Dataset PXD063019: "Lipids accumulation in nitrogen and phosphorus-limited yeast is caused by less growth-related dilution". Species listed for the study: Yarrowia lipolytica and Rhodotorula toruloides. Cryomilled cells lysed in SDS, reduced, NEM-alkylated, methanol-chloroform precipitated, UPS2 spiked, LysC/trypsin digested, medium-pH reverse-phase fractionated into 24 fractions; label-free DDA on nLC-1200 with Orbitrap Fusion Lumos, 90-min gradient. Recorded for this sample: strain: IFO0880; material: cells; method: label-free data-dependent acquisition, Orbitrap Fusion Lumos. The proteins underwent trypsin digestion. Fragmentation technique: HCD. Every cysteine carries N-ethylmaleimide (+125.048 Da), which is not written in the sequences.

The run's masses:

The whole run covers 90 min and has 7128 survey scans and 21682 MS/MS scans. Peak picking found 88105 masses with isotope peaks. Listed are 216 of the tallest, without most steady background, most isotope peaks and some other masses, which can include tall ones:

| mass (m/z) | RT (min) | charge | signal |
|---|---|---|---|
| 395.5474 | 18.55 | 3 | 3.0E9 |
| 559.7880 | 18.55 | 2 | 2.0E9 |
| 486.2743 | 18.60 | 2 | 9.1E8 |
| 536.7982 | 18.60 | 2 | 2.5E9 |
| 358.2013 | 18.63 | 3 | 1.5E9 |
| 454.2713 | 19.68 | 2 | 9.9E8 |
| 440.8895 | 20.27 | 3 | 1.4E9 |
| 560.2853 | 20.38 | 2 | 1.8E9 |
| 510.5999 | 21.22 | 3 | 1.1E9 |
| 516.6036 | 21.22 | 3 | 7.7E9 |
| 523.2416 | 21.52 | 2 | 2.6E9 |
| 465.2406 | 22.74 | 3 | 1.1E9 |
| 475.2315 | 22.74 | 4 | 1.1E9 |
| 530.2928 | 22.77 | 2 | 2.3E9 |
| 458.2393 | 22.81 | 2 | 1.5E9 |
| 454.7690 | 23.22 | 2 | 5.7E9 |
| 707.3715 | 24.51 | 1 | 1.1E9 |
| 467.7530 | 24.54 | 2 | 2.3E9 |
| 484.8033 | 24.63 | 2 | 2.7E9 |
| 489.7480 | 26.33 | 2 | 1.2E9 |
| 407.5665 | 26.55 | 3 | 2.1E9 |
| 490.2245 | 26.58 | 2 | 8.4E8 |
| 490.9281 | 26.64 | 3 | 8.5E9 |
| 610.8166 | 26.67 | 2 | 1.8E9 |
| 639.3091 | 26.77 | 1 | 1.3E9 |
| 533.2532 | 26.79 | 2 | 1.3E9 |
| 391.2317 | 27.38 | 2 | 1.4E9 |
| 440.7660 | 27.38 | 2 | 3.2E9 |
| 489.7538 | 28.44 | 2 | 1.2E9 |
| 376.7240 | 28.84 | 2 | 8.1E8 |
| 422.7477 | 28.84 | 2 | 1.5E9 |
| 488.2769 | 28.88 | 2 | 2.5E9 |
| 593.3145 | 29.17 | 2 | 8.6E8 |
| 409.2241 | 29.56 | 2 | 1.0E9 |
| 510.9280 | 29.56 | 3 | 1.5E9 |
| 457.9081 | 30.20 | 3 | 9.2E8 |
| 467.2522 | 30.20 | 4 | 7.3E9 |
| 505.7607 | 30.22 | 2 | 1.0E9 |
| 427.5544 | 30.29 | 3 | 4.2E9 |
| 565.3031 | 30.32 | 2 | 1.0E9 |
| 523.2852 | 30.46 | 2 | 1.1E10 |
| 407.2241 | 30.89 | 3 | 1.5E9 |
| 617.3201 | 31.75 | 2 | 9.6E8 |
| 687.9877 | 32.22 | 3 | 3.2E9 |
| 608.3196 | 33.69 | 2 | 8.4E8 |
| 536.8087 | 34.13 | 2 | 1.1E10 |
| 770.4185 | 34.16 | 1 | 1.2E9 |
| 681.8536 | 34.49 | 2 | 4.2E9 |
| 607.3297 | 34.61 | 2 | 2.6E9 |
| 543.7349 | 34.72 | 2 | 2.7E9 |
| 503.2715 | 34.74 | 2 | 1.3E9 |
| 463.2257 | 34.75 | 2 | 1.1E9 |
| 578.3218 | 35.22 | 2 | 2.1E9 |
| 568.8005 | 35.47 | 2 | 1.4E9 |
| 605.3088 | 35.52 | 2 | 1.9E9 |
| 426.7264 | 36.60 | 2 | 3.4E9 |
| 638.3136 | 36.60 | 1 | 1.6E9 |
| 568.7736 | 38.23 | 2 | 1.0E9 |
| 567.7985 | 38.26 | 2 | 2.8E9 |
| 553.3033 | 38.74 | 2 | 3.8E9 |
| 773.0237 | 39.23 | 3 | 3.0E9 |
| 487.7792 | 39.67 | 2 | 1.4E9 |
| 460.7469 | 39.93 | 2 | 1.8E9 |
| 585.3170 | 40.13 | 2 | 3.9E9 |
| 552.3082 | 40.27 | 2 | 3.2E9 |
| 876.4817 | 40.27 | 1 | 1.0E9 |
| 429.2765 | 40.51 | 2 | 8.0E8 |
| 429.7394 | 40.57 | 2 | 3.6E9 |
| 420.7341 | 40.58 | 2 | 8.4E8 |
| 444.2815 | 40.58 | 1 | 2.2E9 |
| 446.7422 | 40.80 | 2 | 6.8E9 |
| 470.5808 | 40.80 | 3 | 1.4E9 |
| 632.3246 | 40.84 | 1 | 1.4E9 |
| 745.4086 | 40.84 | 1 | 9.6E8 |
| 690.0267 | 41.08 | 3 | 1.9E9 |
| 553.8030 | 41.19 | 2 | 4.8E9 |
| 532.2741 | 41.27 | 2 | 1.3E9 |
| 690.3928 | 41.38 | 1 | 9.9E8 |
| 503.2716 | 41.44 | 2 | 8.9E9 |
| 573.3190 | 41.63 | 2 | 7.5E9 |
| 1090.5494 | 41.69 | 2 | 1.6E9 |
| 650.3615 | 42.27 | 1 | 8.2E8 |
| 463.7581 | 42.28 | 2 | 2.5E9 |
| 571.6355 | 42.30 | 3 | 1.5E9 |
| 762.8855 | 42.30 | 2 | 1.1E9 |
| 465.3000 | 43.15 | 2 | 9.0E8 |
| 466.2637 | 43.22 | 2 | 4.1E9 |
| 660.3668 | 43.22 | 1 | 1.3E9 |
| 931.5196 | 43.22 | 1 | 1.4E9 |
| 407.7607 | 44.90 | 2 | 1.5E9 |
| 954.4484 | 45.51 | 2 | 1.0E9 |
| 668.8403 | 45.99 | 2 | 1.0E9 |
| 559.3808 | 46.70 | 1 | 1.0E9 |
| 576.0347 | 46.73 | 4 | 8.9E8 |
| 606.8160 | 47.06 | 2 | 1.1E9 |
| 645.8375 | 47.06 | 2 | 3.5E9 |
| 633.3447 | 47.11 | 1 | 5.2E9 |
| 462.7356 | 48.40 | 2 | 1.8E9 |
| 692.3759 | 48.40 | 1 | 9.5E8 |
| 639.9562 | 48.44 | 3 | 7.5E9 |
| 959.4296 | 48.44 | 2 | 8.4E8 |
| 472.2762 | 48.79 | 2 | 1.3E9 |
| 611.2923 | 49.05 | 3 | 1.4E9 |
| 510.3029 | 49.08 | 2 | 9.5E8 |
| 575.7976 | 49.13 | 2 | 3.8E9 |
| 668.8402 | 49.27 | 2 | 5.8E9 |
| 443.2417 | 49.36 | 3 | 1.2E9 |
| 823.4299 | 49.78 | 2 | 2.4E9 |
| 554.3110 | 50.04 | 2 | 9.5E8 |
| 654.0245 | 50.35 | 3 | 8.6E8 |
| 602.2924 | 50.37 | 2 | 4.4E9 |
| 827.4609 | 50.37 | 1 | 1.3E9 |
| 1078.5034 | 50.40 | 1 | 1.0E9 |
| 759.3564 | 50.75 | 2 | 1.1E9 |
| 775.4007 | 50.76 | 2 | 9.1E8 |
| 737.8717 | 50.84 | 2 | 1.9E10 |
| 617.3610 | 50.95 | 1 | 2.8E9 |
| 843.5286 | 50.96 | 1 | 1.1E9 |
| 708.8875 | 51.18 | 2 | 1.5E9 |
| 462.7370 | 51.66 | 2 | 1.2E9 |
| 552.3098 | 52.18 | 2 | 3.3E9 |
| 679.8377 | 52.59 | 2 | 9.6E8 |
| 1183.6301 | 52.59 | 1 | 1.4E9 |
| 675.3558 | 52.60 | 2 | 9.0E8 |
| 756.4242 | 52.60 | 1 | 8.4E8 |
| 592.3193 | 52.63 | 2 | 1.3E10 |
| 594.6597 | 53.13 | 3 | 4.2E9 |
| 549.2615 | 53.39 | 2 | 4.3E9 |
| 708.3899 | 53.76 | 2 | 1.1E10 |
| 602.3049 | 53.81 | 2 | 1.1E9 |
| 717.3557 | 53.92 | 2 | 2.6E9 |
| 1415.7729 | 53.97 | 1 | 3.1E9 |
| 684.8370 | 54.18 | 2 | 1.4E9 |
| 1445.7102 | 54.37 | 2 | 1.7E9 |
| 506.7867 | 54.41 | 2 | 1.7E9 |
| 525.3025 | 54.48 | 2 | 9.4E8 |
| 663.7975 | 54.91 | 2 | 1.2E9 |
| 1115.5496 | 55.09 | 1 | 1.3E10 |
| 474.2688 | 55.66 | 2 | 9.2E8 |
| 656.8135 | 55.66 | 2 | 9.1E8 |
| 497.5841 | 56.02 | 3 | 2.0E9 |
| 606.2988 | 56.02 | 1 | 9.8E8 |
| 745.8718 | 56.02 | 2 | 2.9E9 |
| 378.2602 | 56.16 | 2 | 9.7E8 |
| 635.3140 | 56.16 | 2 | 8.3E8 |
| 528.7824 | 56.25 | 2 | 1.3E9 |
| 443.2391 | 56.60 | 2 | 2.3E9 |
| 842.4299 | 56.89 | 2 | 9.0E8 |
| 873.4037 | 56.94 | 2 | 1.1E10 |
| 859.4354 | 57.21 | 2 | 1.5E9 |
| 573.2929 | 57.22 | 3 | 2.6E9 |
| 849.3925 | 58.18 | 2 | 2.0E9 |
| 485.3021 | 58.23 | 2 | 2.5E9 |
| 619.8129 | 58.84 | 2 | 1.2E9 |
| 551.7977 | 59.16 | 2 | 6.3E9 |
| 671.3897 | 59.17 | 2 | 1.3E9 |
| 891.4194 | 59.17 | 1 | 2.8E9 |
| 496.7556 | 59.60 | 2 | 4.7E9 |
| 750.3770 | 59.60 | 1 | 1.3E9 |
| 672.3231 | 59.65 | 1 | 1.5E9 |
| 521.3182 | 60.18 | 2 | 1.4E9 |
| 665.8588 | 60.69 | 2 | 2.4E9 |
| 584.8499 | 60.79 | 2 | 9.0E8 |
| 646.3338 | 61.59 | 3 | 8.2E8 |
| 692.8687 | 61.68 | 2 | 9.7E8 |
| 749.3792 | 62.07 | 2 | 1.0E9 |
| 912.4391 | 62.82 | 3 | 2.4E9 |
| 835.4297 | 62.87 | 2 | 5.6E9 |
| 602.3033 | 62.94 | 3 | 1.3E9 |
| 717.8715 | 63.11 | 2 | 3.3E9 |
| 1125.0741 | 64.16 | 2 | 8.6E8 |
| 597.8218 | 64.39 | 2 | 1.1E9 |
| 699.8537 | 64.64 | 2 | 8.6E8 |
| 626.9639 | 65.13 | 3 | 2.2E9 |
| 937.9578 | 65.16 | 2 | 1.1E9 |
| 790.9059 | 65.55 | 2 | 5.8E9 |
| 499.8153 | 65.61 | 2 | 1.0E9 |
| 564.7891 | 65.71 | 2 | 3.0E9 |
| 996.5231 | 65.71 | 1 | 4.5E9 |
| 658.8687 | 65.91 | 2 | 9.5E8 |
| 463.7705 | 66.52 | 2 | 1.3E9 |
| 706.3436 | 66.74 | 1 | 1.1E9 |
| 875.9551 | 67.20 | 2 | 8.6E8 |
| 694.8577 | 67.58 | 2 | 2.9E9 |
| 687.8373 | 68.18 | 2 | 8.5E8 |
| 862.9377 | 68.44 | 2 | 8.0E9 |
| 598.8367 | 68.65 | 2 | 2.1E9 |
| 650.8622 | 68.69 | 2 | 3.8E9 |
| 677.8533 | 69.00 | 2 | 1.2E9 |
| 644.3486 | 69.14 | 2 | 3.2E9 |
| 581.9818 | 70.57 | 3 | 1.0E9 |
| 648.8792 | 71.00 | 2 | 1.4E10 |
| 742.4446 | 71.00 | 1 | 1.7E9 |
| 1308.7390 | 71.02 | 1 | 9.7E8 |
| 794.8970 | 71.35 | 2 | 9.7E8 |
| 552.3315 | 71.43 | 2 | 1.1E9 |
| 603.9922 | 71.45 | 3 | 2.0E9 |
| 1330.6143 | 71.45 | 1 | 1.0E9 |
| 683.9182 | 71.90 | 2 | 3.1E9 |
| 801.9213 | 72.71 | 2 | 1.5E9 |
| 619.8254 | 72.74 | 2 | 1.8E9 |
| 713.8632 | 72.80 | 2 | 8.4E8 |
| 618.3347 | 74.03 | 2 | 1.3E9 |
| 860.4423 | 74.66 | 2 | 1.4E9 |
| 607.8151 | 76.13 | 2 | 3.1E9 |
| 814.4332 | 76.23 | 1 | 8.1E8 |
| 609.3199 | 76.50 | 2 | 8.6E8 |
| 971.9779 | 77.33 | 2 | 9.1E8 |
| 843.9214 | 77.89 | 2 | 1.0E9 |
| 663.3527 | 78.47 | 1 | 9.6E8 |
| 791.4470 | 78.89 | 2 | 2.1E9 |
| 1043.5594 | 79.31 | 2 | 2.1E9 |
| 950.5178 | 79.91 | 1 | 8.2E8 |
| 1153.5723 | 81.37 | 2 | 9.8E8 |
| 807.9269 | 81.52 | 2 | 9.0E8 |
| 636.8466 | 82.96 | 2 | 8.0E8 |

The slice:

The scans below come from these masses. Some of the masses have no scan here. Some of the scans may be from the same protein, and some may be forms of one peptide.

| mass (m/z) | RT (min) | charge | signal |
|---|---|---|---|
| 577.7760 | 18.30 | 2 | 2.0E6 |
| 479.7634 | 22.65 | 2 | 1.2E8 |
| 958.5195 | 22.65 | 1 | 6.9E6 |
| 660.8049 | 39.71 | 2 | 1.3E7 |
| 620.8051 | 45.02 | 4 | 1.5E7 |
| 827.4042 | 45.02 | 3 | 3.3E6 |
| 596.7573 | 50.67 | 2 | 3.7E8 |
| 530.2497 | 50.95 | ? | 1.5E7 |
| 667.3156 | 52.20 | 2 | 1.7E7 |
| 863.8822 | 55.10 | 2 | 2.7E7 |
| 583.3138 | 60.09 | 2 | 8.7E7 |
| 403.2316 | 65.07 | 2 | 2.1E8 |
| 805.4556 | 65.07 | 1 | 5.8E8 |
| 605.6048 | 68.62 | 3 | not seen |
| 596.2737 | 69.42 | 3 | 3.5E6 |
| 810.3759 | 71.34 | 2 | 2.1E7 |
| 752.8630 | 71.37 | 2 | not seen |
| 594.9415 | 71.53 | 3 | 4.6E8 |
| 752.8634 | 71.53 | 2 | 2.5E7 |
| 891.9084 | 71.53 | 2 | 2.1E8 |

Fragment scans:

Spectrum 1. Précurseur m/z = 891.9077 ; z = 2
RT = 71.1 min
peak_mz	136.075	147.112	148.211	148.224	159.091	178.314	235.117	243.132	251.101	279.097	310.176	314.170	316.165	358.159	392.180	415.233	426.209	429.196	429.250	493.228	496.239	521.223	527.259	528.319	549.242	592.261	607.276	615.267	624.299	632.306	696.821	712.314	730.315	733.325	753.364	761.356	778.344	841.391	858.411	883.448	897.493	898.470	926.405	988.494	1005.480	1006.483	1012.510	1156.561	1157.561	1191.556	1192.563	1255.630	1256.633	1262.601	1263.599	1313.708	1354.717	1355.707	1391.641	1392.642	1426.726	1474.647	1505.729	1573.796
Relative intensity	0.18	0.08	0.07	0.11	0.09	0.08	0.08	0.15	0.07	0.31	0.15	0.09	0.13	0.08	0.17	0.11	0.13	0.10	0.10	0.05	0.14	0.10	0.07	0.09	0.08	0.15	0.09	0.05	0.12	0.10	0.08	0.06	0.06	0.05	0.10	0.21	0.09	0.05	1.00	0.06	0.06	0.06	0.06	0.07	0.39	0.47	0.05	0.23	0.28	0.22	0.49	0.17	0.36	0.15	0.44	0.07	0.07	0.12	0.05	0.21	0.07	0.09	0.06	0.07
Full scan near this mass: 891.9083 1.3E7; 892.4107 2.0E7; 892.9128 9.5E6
Assignments:
m/z 147.112: y1
m/z 310.176: y2
m/z 496.239: y4
m/z 624.299: y5
m/z 761.356: y6
m/z 858.411: y7
m/z 1005.480: y8
m/z 1191.556: y9
m/z 1262.601: y10
m/z 1391.641: y11
m/z 279.097: b2
m/z 392.180: b3
m/z 521.223: b4
m/z 592.261: b5
m/z 778.344: b6
m/z 607.276: y5-NH3
m/z 841.391: y7-NH3
m/z 251.101: a2
m/z 493.228: a4
m/z 235.117: int(PH)
m/z 243.132: int(LE)
m/z 314.170: int(LEA)
m/z 358.159: int(DLE)
m/z 429.196: int(DLEA)
m/z 549.242: int(PHQGE)
m/z 136.075: Y immonium
m/z 159.091: W immonium
m/z 1006.483: y8 iso1
Call: YDLEAWFPHQGEYK
Match probability: 0.99

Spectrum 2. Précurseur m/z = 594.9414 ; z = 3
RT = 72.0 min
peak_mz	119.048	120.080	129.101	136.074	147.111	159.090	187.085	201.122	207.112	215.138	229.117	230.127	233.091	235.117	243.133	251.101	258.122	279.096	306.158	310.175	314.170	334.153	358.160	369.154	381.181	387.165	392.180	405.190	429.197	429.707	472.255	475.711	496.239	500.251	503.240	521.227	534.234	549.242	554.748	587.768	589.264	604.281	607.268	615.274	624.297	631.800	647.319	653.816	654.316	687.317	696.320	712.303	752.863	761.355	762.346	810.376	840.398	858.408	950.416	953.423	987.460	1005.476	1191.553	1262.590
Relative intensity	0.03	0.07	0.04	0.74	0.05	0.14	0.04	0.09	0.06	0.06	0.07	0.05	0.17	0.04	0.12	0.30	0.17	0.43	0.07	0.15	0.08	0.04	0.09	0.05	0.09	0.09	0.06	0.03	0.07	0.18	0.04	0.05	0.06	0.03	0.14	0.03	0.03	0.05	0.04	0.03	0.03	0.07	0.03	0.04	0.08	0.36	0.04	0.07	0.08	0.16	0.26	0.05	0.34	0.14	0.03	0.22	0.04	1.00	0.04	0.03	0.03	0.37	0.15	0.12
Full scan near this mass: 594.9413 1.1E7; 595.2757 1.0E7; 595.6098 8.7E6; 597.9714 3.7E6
Same neutral mass as scan 1, in a different charge state. Shared peaks include that scan's y2, y4, y5, y6, y7, y8, y9 and y10.
Assignments:
m/z 147.111: y1
m/z 310.175: y2
m/z 496.239: y4
m/z 624.297: y5
m/z 761.355: y6
m/z 381.181: y6^2
m/z 858.408: y7
m/z 429.707: y7^2
m/z 1005.476: y8
m/z 503.240: y8^2
m/z 1191.553: y9
m/z 1262.590: y10
m/z 631.800: y10^2
m/z 696.320: y11^2
m/z 752.863: y12^2
m/z 810.376: y13^2
m/z 279.096: b2
m/z 392.180: b3
m/z 521.227: b4
m/z 129.101: y1-H2O
m/z 607.268: y5-NH3
m/z 840.398: y7-H2O
m/z 987.460: y8-H2O
m/z 587.768: y9-NH3^2
m/z 687.317: y11-H2O^2
m/z 251.101: a2
m/z 589.264: precursor-NH3^3
m/z 201.122: int(DL-CO)
m/z 215.138: int(LE-CO)
m/z 229.117: int(DL)
m/z 230.127: int(AW-CO)
m/z 235.117: int(PH)
m/z 243.133: int(LE)
m/z 258.122: int(AW)
m/z 306.158: int(WF-CO)
m/z 314.170: int(LEA)
m/z 334.153: int(WF)
m/z 358.160: int(DLE)
m/z 369.154: int(EAW-H2O)
m/z 387.165: int(EAW)
m/z 405.190: int(AWF)
m/z 429.197: int(DLEA)
m/z 500.251: int(LEAW)
m/z 534.234: int(EAWF)
m/z 549.242: int(PHQGE)
m/z 712.303: int(PHQGEY)
m/z 120.080: F immonium
m/z 136.074: Y immonium
m/z 159.090: W immonium
Call: YDLEAWFPHQGEYK
Match probability: 0.99

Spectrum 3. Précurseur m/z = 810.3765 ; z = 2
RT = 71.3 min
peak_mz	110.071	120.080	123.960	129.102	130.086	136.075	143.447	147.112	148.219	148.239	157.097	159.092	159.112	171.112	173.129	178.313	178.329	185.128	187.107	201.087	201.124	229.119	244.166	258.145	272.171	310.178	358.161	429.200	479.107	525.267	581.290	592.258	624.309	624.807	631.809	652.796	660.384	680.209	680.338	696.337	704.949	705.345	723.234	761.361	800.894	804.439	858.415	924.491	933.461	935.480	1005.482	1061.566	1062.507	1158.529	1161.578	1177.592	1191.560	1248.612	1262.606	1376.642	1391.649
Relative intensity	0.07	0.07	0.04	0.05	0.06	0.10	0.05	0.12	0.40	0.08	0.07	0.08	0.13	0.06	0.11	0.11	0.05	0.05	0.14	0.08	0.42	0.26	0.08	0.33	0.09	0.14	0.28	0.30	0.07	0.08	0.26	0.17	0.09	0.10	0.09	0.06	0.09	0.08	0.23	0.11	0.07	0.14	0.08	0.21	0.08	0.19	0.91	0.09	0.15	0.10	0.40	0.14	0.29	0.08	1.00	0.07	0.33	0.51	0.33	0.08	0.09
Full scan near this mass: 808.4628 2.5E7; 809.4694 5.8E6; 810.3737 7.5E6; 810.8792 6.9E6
Compared with scan 1, this peptide measures about 163.06 Da lighter. Shared peaks include that scan's y2, y5, y6, y7, y8, y9, y10 and y11. Shifted by that mass: that scan's b3 to 229.119 (b2 here), b4 to 358.161 (b3 here), b5 to 429.200 (b4 here).
Assignments:
m/z 147.112: y1
m/z 310.178: y2
m/z 624.309: y5
m/z 761.361: y6
m/z 858.415: y7
m/z 1005.482: y8
m/z 1191.560: y9
m/z 1262.606: y10
m/z 631.809: y10^2
m/z 1391.649: y11
m/z 229.119: b2
m/z 358.161: b3
m/z 429.200: b4
m/z 129.102: y1-H2O
m/z 130.086: y1-NH3
m/z 201.124: a2
m/z 201.087: int(EA)
m/z 110.071: H immonium
m/z 120.080: F immonium
m/z 136.075: Y immonium
m/z 159.092: W immonium
Call: DLEAWFPHQGEYK
Match probability: 0.99

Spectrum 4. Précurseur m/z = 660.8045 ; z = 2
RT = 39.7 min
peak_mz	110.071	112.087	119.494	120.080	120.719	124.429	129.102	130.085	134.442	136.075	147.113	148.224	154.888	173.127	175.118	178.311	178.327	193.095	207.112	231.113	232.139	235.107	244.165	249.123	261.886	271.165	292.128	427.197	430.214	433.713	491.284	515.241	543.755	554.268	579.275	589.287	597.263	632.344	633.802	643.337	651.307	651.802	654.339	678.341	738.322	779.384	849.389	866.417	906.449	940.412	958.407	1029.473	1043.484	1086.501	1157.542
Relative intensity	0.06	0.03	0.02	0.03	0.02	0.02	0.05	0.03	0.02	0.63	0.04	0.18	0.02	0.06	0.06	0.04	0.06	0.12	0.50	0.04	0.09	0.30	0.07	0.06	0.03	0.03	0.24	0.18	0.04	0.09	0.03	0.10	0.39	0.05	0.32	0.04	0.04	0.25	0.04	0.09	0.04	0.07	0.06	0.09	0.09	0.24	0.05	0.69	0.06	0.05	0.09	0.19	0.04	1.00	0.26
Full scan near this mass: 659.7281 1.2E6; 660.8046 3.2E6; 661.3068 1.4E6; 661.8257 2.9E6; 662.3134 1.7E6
Assignments:
m/z 147.113: y1
m/z 678.341: y4
m/z 779.384: y5
m/z 866.417: y6
m/z 433.713: y6^2
m/z 1029.473: y7
m/z 515.241: y7^2
m/z 1086.501: y8
m/z 543.755: y8^2
m/z 1157.542: y9
m/z 579.275: y9^2
m/z 235.107: b2
m/z 292.128: b3
m/z 129.102: y1-H2O
m/z 130.085: y1-NH3
m/z 849.389: y6-NH3
m/z 207.112: a2
m/z 651.802: precursor-H2O^2
m/z 112.087: R-NH3 immonium
m/z 120.080: F immonium
m/z 136.075: Y immonium
Call: YAGYSTCFRK
Match probability: 0.99

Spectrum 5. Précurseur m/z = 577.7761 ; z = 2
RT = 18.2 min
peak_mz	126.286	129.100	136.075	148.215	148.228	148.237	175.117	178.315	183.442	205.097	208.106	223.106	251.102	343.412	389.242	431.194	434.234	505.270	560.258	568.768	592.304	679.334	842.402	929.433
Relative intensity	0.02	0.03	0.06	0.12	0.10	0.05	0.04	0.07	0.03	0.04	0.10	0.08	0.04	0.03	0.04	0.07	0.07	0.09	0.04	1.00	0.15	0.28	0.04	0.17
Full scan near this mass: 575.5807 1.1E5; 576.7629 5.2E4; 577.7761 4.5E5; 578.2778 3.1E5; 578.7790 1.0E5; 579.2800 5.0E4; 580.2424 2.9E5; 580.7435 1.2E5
Assignments:
m/z 175.117: y1
m/z 434.234: y4
m/z 505.270: y5
m/z 592.304: y6
m/z 679.334: y7
m/z 842.402: y8
m/z 929.433: y9
m/z 208.106: b2-H2O
m/z 568.768: precursor-H2O^2
m/z 223.106: int(SY-CO)
m/z 251.102: int(SY)
m/z 136.075: Y immonium
Call: QPSYSSATSAR
Match probability: 0.99

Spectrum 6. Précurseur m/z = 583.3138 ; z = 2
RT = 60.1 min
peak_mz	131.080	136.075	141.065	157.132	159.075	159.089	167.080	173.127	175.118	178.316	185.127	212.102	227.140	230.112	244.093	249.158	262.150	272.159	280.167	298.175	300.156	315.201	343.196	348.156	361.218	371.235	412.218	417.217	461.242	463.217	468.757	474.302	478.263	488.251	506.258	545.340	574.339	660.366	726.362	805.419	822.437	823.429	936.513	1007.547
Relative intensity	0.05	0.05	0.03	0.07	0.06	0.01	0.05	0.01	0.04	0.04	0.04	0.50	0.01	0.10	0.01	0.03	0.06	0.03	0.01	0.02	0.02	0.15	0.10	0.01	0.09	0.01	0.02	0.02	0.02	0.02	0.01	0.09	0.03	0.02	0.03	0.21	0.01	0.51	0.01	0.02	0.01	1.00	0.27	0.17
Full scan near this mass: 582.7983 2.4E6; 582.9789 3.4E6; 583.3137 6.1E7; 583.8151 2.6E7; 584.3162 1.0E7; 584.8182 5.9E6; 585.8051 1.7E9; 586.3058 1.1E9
Assignments:
m/z 175.118: y1
m/z 262.150: y2
m/z 361.218: y3
m/z 474.302: y4
m/z 545.340: y5
m/z 660.366: y6
m/z 823.429: y7
m/z 412.218: y7^2
m/z 936.513: y8
m/z 468.757: y8^2
m/z 1007.547: y9
m/z 159.075: b2
m/z 230.112: b3
m/z 343.196: b4
m/z 506.258: b5
m/z 141.065: b2-H2O
m/z 212.102: b3-H2O
m/z 488.251: b5-H2O
m/z 131.080: a2
m/z 315.201: a4
m/z 478.263: a5
m/z 157.132: int(AL-CO)
m/z 185.127: int(AL)
m/z 272.159: int(SAL)
m/z 300.156: int(DAL)
m/z 463.217: int(ALYD)
m/z 136.075: Y immonium
Call: ASALYDALVSR
Match probability: 0.99

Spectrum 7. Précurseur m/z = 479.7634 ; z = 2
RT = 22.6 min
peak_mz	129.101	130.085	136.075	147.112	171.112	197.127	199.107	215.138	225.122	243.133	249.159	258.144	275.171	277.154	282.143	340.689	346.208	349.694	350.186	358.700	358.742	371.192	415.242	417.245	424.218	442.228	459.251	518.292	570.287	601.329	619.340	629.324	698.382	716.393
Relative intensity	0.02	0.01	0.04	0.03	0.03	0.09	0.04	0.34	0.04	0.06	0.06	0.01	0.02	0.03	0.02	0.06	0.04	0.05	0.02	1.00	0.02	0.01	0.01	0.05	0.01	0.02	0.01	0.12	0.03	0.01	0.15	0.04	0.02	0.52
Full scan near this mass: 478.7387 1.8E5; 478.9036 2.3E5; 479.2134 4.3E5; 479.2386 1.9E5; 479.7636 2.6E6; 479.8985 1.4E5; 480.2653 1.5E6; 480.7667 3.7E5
Assignments:
m/z 147.112: y1
m/z 275.171: y2
m/z 346.208: y3
m/z 417.245: y4
m/z 518.292: y5
m/z 619.340: y6
m/z 716.393: y7
m/z 358.700: y7^2
m/z 415.242: y8^2
m/z 243.133: b2
m/z 129.101: y1-H2O
m/z 130.085: y1-NH3
m/z 258.144: y2-NH3
m/z 601.329: y6-H2O
m/z 698.382: y7-H2O
m/z 349.694: y7-H2O^2
m/z 350.186: y7-NH3^2
m/z 225.122: b2-H2O
m/z 215.138: a2
m/z 171.112: int(PT-CO)
m/z 199.107: int(PT)
m/z 371.192: int(PTTA)
m/z 442.228: int(PTTAA)
m/z 570.287: int(PTTAAQ)
Call: ELPTTAAQK
Match probability: 0.99

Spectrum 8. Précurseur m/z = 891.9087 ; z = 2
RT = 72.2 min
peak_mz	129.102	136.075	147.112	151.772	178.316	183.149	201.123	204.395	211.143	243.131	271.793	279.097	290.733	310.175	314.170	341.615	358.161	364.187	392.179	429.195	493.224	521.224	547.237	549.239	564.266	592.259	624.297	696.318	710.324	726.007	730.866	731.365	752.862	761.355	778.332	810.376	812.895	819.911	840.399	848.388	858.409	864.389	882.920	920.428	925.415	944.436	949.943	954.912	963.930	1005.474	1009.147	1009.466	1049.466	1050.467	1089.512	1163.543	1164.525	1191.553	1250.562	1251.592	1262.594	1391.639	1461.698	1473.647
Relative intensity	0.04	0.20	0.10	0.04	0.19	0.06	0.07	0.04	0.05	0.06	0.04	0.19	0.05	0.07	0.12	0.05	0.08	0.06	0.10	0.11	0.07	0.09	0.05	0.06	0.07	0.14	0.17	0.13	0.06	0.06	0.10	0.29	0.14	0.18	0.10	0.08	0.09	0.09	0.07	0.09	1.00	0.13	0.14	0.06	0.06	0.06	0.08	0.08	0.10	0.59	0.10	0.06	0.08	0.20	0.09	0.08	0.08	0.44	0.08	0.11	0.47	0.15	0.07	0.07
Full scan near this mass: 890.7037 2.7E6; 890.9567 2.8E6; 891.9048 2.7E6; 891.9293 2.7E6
The same neutral mass as scan 2, in a different charge state and at about the same time. Shared peaks include scan 2's y6, y7, y8, y9, y10, y11^2, y12^2 and y13^2.
Assignments:
m/z 147.112: y1
m/z 310.175: y2
m/z 624.297: y5
m/z 761.355: y6
m/z 858.409: y7
m/z 1005.474: y8
m/z 1191.553: y9
m/z 1262.594: y10
m/z 1391.639: y11
m/z 696.318: y11^2
m/z 752.862: y12^2
m/z 810.376: y13^2
m/z 279.097: b2
m/z 392.179: b3
m/z 521.224: b4
m/z 592.259: b5
m/z 778.332: b6
m/z 925.415: b7
m/z 1473.647: b12
m/z 129.102: y1-H2O
m/z 840.399: y7-H2O
m/z 364.187: a3
m/z 493.224: a4
m/z 564.266: a5
m/z 243.131: int(LE)
m/z 314.170: int(LEA)
m/z 358.161: int(DLE)
m/z 429.195: int(DLEA)
m/z 549.239: int(PHQGE)
m/z 136.075: Y immonium
Call: YDLEAWFPHQGEYK
Match probability: 0.99

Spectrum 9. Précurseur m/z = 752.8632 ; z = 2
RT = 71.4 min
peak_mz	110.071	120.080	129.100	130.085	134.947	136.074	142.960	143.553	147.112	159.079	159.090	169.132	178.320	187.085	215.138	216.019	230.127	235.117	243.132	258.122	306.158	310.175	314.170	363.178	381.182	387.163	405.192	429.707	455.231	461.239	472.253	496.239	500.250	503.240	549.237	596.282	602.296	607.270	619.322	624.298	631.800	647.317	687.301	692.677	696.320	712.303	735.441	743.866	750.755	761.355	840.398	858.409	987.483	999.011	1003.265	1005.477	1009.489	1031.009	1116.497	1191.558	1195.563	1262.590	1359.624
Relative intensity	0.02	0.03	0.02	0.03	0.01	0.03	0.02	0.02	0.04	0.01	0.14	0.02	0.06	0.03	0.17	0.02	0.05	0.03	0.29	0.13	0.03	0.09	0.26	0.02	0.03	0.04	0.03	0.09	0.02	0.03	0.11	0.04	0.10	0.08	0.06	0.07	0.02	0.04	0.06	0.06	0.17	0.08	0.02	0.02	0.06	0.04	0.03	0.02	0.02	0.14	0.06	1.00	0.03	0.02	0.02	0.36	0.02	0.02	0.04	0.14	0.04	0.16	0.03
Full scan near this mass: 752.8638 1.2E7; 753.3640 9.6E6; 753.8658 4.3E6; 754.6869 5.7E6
Against scan 3, this peptide measures about 115.03 Da lighter. Shared peaks include scan 3's y2, y5, y6, y7, y8, y9, y10 and y10^2. Moved by the same mass: that scan's b3 to 243.132 (b2 here), b4 to 314.170 (b3 here).
Assignments:
m/z 147.112: y1
m/z 310.175: y2
m/z 496.239: y4
m/z 624.298: y5
m/z 761.355: y6
m/z 381.182: y6^2
m/z 858.409: y7
m/z 429.707: y7^2
m/z 1005.477: y8
m/z 503.240: y8^2
m/z 1191.558: y9
m/z 596.282: y9^2
m/z 1262.590: y10
m/z 631.800: y10^2
m/z 696.320: y11^2
m/z 243.132: b2
m/z 314.170: b3
m/z 500.250: b4
m/z 647.317: b5
m/z 1009.489: b8
m/z 129.100: y1-H2O
m/z 130.085: y1-NH3
m/z 607.270: y5-NH3
m/z 840.398: y7-H2O
m/z 215.138: a2
m/z 472.253: a4
m/z 619.322: a5
m/z 230.127: int(AW-CO)
m/z 235.117: int(PH)
m/z 258.122: int(AW)
m/z 363.178: int(PHQ)
m/z 387.163: int(EAW)
m/z 405.192: int(AWF)
m/z 549.237: int(PHQGE)
m/z 712.303: int(PHQGEY)
m/z 110.071: H immonium
m/z 120.080: F immonium
m/z 136.074: Y immonium
m/z 159.090: W immonium
Call: LEAWFPHQGEYK
Match probability: 0.99

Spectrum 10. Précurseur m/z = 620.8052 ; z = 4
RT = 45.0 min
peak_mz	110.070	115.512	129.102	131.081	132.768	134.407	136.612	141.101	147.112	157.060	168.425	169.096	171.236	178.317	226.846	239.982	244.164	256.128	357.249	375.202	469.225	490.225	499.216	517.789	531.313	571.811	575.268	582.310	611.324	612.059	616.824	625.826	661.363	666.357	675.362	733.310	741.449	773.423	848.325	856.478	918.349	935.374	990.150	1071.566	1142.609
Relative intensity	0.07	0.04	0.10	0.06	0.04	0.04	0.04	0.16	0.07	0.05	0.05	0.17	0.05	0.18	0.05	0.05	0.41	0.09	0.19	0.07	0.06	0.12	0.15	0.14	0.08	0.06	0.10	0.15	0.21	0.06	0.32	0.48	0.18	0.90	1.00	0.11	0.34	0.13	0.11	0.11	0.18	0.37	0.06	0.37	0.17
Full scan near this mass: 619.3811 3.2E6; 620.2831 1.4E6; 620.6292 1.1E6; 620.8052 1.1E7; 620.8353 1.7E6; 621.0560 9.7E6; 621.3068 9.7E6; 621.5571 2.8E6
Assignments:
m/z 147.112: y1
m/z 131.081: y2^2
m/z 375.202: y3
m/z 490.225: y4
m/z 733.310: y6
m/z 848.325: y7
m/z 935.374: y8
m/z 517.789: b10^2
m/z 582.310: b11^2
m/z 625.826: b12^2
m/z 675.362: b13^2
m/z 773.423: b15^2
m/z 129.102: y1-H2O
m/z 918.349: y8-NH3
m/z 169.096: b2-NH3
m/z 616.824: b12-H2O^2
m/z 666.357: b13-H2O^2
m/z 110.070: H immonium
Call: KGNTIGNIVHESVPVSDNEDNNK
Match probability: 0.99

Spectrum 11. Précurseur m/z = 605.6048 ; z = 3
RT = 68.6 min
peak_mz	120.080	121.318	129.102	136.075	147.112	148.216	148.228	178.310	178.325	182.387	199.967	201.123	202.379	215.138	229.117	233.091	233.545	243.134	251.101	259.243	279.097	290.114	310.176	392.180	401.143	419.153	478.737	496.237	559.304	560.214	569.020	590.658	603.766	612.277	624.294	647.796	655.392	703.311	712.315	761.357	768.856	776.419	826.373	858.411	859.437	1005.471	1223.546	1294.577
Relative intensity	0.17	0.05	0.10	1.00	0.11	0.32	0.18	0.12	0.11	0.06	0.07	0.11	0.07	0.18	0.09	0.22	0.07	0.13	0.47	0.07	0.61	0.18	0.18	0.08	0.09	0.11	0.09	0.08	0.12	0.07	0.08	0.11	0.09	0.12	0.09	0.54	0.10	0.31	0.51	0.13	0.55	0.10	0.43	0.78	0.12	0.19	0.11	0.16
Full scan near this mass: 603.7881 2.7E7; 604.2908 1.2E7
Relative to scan 8, this peptide measures about 31.99 Da heavier. Recurring here: that scan's b2, b3, y1, y2, y5, y6, y7 and y8. Shifted by that mass, divided by the ion's charge: that scan's y9 to 1223.546, y10 to 1294.577, y11^2 to 712.315, y12^2 to 768.856, y13^2 to 826.373.
Assignments:
m/z 147.112: y1
m/z 310.176: y2
m/z 496.237: y4
m/z 624.294: y5
m/z 761.357: y6
m/z 858.411: y7
m/z 1005.471: y8
m/z 1223.546: y9
m/z 612.277: y9^2
m/z 1294.577: y10
m/z 647.796: y10^2
m/z 712.315: y11^2
m/z 768.856: y12^2
m/z 826.373: y13^2
m/z 279.097: b2
m/z 392.180: b3
m/z 129.102: y1-H2O
m/z 603.766: y9-NH3^2
m/z 703.311: y11-H2O^2
m/z 251.101: a2
m/z 201.123: int(DL-CO)
m/z 215.138: int(LE-CO)
m/z 229.117: int(DL)
m/z 243.134: int(LE)
m/z 290.114: int(AW(diox))
m/z 401.143: int(EAW(diox)-H2O)
m/z 419.153: int(EAW(diox))
m/z 120.080: F immonium
m/z 136.075: Y immonium
Call: YDLEAW(diox)FPHQGEYK
Match probability: 0.90

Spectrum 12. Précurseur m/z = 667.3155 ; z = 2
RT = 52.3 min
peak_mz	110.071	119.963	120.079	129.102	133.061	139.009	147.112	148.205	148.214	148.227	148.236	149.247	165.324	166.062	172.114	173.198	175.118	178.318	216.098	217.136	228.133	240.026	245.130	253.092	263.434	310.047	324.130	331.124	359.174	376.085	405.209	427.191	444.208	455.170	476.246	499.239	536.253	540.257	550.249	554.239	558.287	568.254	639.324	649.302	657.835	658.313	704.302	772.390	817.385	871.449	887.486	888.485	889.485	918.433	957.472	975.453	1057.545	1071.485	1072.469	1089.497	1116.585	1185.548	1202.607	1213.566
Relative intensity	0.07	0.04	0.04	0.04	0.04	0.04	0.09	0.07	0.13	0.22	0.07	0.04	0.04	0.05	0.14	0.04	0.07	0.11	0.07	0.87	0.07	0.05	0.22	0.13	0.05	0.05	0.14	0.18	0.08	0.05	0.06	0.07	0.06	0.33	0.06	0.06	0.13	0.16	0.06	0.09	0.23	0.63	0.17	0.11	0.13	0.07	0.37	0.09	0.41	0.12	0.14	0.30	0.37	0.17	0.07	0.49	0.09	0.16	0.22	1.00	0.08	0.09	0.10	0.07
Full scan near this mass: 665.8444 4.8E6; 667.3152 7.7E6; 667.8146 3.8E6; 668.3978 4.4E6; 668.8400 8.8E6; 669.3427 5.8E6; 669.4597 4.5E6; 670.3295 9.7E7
Assignments:
m/z 175.118: y1
m/z 405.209: y3
m/z 476.246: y4
m/z 704.302: y5
m/z 817.385: y6
m/z 918.433: y7
m/z 975.453: y8
m/z 1089.497: y9
m/z 245.130: b2
m/z 359.174: b3
m/z 1071.485: y9-H2O
m/z 1072.469: y9-NH3
m/z 1185.548: y10-NH3
m/z 217.136: a2
m/z 658.313: precursor-H2O^2
m/z 228.133: int(LN)
Call: MLNGTLCATER
Match probability: 0.99

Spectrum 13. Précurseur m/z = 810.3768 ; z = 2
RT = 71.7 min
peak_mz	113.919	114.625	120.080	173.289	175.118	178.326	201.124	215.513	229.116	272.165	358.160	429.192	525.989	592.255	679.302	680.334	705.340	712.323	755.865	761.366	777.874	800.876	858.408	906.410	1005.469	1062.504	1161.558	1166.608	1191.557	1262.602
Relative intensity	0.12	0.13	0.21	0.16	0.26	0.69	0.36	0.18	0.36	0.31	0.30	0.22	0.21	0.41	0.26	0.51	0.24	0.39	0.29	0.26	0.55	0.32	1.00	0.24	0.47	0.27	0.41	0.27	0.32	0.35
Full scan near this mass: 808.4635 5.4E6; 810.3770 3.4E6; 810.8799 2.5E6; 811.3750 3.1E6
The same precursor as scan 3 and at about the same time. The peaks in common include scan 3's b2, b3, b4, y6, y7, y8, y9 and y10.
Assignments:
m/z 761.366: y6
m/z 858.408: y7
m/z 1005.469: y8
m/z 1191.557: y9
m/z 1262.602: y10
m/z 229.116: b2
m/z 358.160: b3
m/z 429.192: b4
m/z 201.124: a2
m/z 120.080: F immonium
Call: DLEAWFPHQGEYK
Match probability: 0.99

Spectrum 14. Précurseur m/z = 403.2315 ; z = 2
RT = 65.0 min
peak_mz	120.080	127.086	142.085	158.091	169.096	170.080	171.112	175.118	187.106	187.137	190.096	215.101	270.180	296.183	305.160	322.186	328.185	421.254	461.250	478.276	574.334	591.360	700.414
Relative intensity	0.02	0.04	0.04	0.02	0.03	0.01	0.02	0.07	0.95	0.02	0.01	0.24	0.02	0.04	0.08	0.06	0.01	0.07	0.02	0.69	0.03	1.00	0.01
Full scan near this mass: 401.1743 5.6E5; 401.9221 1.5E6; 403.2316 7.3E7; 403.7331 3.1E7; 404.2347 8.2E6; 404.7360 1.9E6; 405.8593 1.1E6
Assignments:
m/z 175.118: y1
m/z 322.186: y2
m/z 421.254: y3
m/z 478.276: y4
m/z 591.360: y5
m/z 296.183: y5^2
m/z 215.101: b2
m/z 328.185: b3
m/z 158.091: y1-NH3
m/z 305.160: y2-NH3
m/z 461.250: y4-NH3
m/z 574.334: y5-NH3
m/z 187.106: a2
m/z 171.112: int(LG)
m/z 270.180: int(VLG)
m/z 120.080: F immonium
Call: DVLGVFR
Match probability: 0.99

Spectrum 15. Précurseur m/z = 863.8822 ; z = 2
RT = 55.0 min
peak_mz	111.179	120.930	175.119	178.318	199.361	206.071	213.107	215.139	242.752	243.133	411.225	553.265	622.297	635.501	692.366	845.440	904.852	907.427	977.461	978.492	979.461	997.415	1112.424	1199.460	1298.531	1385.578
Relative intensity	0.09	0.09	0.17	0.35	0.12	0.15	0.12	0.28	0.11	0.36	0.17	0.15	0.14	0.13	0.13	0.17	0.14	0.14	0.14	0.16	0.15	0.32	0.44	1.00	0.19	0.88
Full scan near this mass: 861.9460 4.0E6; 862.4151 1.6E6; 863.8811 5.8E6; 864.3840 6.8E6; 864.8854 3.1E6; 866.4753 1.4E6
Assignments:
m/z 175.119: y1
m/z 553.265: y4
m/z 997.415: y7
m/z 1112.424: y8
m/z 1199.460: y9
m/z 1298.531: y10
m/z 1385.578: y11
m/z 243.133: b2
m/z 411.225: b4-H2O
m/z 215.139: a2
Call: ELVSVSN(deam)CTDYQSR
Match probability: 0.98

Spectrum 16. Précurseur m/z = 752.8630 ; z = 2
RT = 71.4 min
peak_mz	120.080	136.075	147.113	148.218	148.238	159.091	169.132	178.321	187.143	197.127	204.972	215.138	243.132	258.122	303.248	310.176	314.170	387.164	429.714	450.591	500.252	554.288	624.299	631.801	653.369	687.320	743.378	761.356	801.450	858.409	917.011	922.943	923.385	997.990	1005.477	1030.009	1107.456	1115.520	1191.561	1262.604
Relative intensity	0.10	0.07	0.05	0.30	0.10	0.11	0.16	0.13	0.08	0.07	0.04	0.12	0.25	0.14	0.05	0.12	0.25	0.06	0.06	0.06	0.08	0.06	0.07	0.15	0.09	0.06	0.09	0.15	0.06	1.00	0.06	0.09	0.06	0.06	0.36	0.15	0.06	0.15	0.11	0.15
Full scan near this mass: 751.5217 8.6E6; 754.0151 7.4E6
The same precursor as scan 9 and at about the same time. Recurring here: scan 9's y2, y5, y6, y7, y8, y9, y10 and y10^2.
Assignments:
m/z 147.113: y1
m/z 310.176: y2
m/z 624.299: y5
m/z 761.356: y6
m/z 858.409: y7
m/z 1005.477: y8
m/z 1191.561: y9
m/z 1262.604: y10
m/z 631.801: y10^2
m/z 243.132: b2
m/z 314.170: b3
m/z 500.252: b4
m/z 687.320: y11-H2O^2
m/z 215.138: a2
m/z 258.122: int(AW)
m/z 387.164: int(EAW)
m/z 120.080: F immonium
m/z 136.075: Y immonium
m/z 159.091: W immonium
Call: LEAWFPHQGEYK
Match probability: 0.99

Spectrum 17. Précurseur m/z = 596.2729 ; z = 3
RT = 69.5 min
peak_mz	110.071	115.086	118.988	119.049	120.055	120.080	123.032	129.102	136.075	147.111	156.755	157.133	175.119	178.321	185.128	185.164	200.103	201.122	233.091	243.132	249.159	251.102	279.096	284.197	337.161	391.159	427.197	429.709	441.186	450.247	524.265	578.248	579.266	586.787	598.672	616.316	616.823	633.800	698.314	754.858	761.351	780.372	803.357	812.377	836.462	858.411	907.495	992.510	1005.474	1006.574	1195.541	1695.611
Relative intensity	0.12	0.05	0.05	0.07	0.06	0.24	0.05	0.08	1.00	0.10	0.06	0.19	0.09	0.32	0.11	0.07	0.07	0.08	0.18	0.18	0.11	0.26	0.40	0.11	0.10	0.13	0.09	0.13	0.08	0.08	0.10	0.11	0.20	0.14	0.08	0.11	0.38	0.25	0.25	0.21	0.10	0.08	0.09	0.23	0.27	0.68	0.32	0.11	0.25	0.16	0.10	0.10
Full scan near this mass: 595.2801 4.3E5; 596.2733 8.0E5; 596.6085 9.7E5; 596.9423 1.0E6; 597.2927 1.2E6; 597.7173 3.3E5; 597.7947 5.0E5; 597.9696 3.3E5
Relative to scan 8, the neutral mass is about 3.99 Da heavier. Shared peaks include that scan's b2, y1, y6, y7 and y8. Shifted by that mass, divided by the ion's charge: scan 8's y9 to 1195.541, y11^2 to 698.314, y12^2 to 754.858, y13^2 to 812.377.
Assignments:
m/z 147.111: y1
m/z 761.351: y6
m/z 858.411: y7
m/z 429.709: y7^2
m/z 1005.474: y8
m/z 1195.541: y9
m/z 633.800: y10^2
m/z 698.314: y11^2
m/z 754.858: y12^2
m/z 812.377: y13^2
m/z 279.096: b2
m/z 129.102: y1-H2O
m/z 803.357: y13-H2O^2
m/z 251.102: a2
m/z 243.132: int(LE)
m/z 391.159: int(EAW(kyn))
m/z 110.071: H immonium
m/z 120.080: F immonium
m/z 136.075: Y immonium
Call: YDLEAW(kyn)FPHQGEYK
Match probability: 0.90

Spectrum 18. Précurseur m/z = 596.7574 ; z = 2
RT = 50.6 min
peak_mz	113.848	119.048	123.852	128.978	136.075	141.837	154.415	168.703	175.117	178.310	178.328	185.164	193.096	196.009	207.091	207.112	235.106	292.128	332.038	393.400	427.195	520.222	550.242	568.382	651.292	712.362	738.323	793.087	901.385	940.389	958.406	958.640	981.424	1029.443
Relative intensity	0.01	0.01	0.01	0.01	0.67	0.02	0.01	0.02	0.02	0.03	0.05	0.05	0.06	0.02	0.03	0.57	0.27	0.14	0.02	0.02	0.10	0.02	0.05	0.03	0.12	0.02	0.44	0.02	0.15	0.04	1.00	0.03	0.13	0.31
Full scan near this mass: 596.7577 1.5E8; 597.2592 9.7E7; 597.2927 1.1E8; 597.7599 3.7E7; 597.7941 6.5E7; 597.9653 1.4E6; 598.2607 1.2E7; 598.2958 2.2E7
Against scan 4, the neutral mass is about 128.09 Da lighter. Recurring here: scan 4's b2 and b3. Shifted by that mass: that scan's y4 to 550.242 (y3 here), y5 to 651.292 (y4 here), y6 to 738.323 (y5 here), y7 to 901.385 (y6 here), y8 to 958.406 (y7 here).
Assignments:
m/z 175.117: y1
m/z 550.242: y3
m/z 651.292: y4
m/z 738.323: y5
m/z 901.385: y6
m/z 958.406: y7
m/z 1029.443: y8
m/z 235.106: b2
m/z 292.128: b3
m/z 940.389: y7-H2O
m/z 207.112: a2
m/z 136.075: Y immonium
Call: YAGYSTCFR
Match probability: 0.99

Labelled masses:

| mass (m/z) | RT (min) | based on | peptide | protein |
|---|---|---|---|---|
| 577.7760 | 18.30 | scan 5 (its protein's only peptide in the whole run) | QPSYSSATSAR | Autophagy protein 5 (A0A0K3CK27) (rests on one peptide) |
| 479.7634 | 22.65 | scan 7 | ELPTTAAQK | serine--tRNA ligase (A0A061B197) |
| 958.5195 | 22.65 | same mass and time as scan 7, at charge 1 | ELPTTAAQK | serine--tRNA ligase (A0A061B197) |
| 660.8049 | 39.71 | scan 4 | YAGYSTCFRK | serine--tRNA ligase (A0A061B197) |
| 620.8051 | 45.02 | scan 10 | KGNTIGNIVHESVPVSDNEDNNK | serine--tRNA ligase (A0A061B197) |
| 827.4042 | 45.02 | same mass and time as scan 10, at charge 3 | KGNTIGNIVHESVPVSDNEDNNK | serine--tRNA ligase (A0A061B197) |
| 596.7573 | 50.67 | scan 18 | YAGYSTCFR | serine--tRNA ligase (A0A061B197) |
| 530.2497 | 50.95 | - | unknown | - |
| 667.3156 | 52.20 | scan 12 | MLNGTLCATER | serine--tRNA ligase (A0A061B197) |
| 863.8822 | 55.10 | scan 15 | ELVSVSN(deam)CTDYQSR | serine--tRNA ligase (A0A061B197) |
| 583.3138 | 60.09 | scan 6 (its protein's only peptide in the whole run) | ASALYDALVSR | BY PROTMAP: gi|342320303|gb|EGU12244.1| CnHHK4 protein [Rhodotorula glutinis ATCC 204091] (A0A0K3CNJ2) (rests on one peptide) |
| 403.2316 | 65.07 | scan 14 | DVLGVFR | serine--tRNA ligase (A0A061B197) |
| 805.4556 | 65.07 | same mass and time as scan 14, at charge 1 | DVLGVFR | serine--tRNA ligase (A0A061B197) |
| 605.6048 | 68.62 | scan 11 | YDLEAW(diox)FPHQGEYK | serine--tRNA ligase (A0A061B197) |
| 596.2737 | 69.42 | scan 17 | YDLEAW(kyn)FPHQGEYK | serine--tRNA ligase (A0A061B197) |
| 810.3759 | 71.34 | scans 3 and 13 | DLEAWFPHQGEYK | serine--tRNA ligase (A0A061B197) |
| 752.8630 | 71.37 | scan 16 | LEAWFPHQGEYK | serine--tRNA ligase (A0A061B197) |
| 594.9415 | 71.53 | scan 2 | YDLEAWFPHQGEYK | serine--tRNA ligase (A0A061B197) |
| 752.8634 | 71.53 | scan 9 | LEAWFPHQGEYK | serine--tRNA ligase (A0A061B197) |
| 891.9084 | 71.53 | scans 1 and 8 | YDLEAWFPHQGEYK | serine--tRNA ligase (A0A061B197) |

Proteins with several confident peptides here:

- Scans 1, 2, 3, 4, 7, 8, 9, 10, 11, 12, 13, 14, 15, 16, 17 and 18: 10 peptides of serine--tRNA ligase (RHTO0S_05e07316g, A0A061B197). These scans cover residues 115-137, 288-297, 305-311, 369-396, 417-427 and 463-471 of its 477 residues.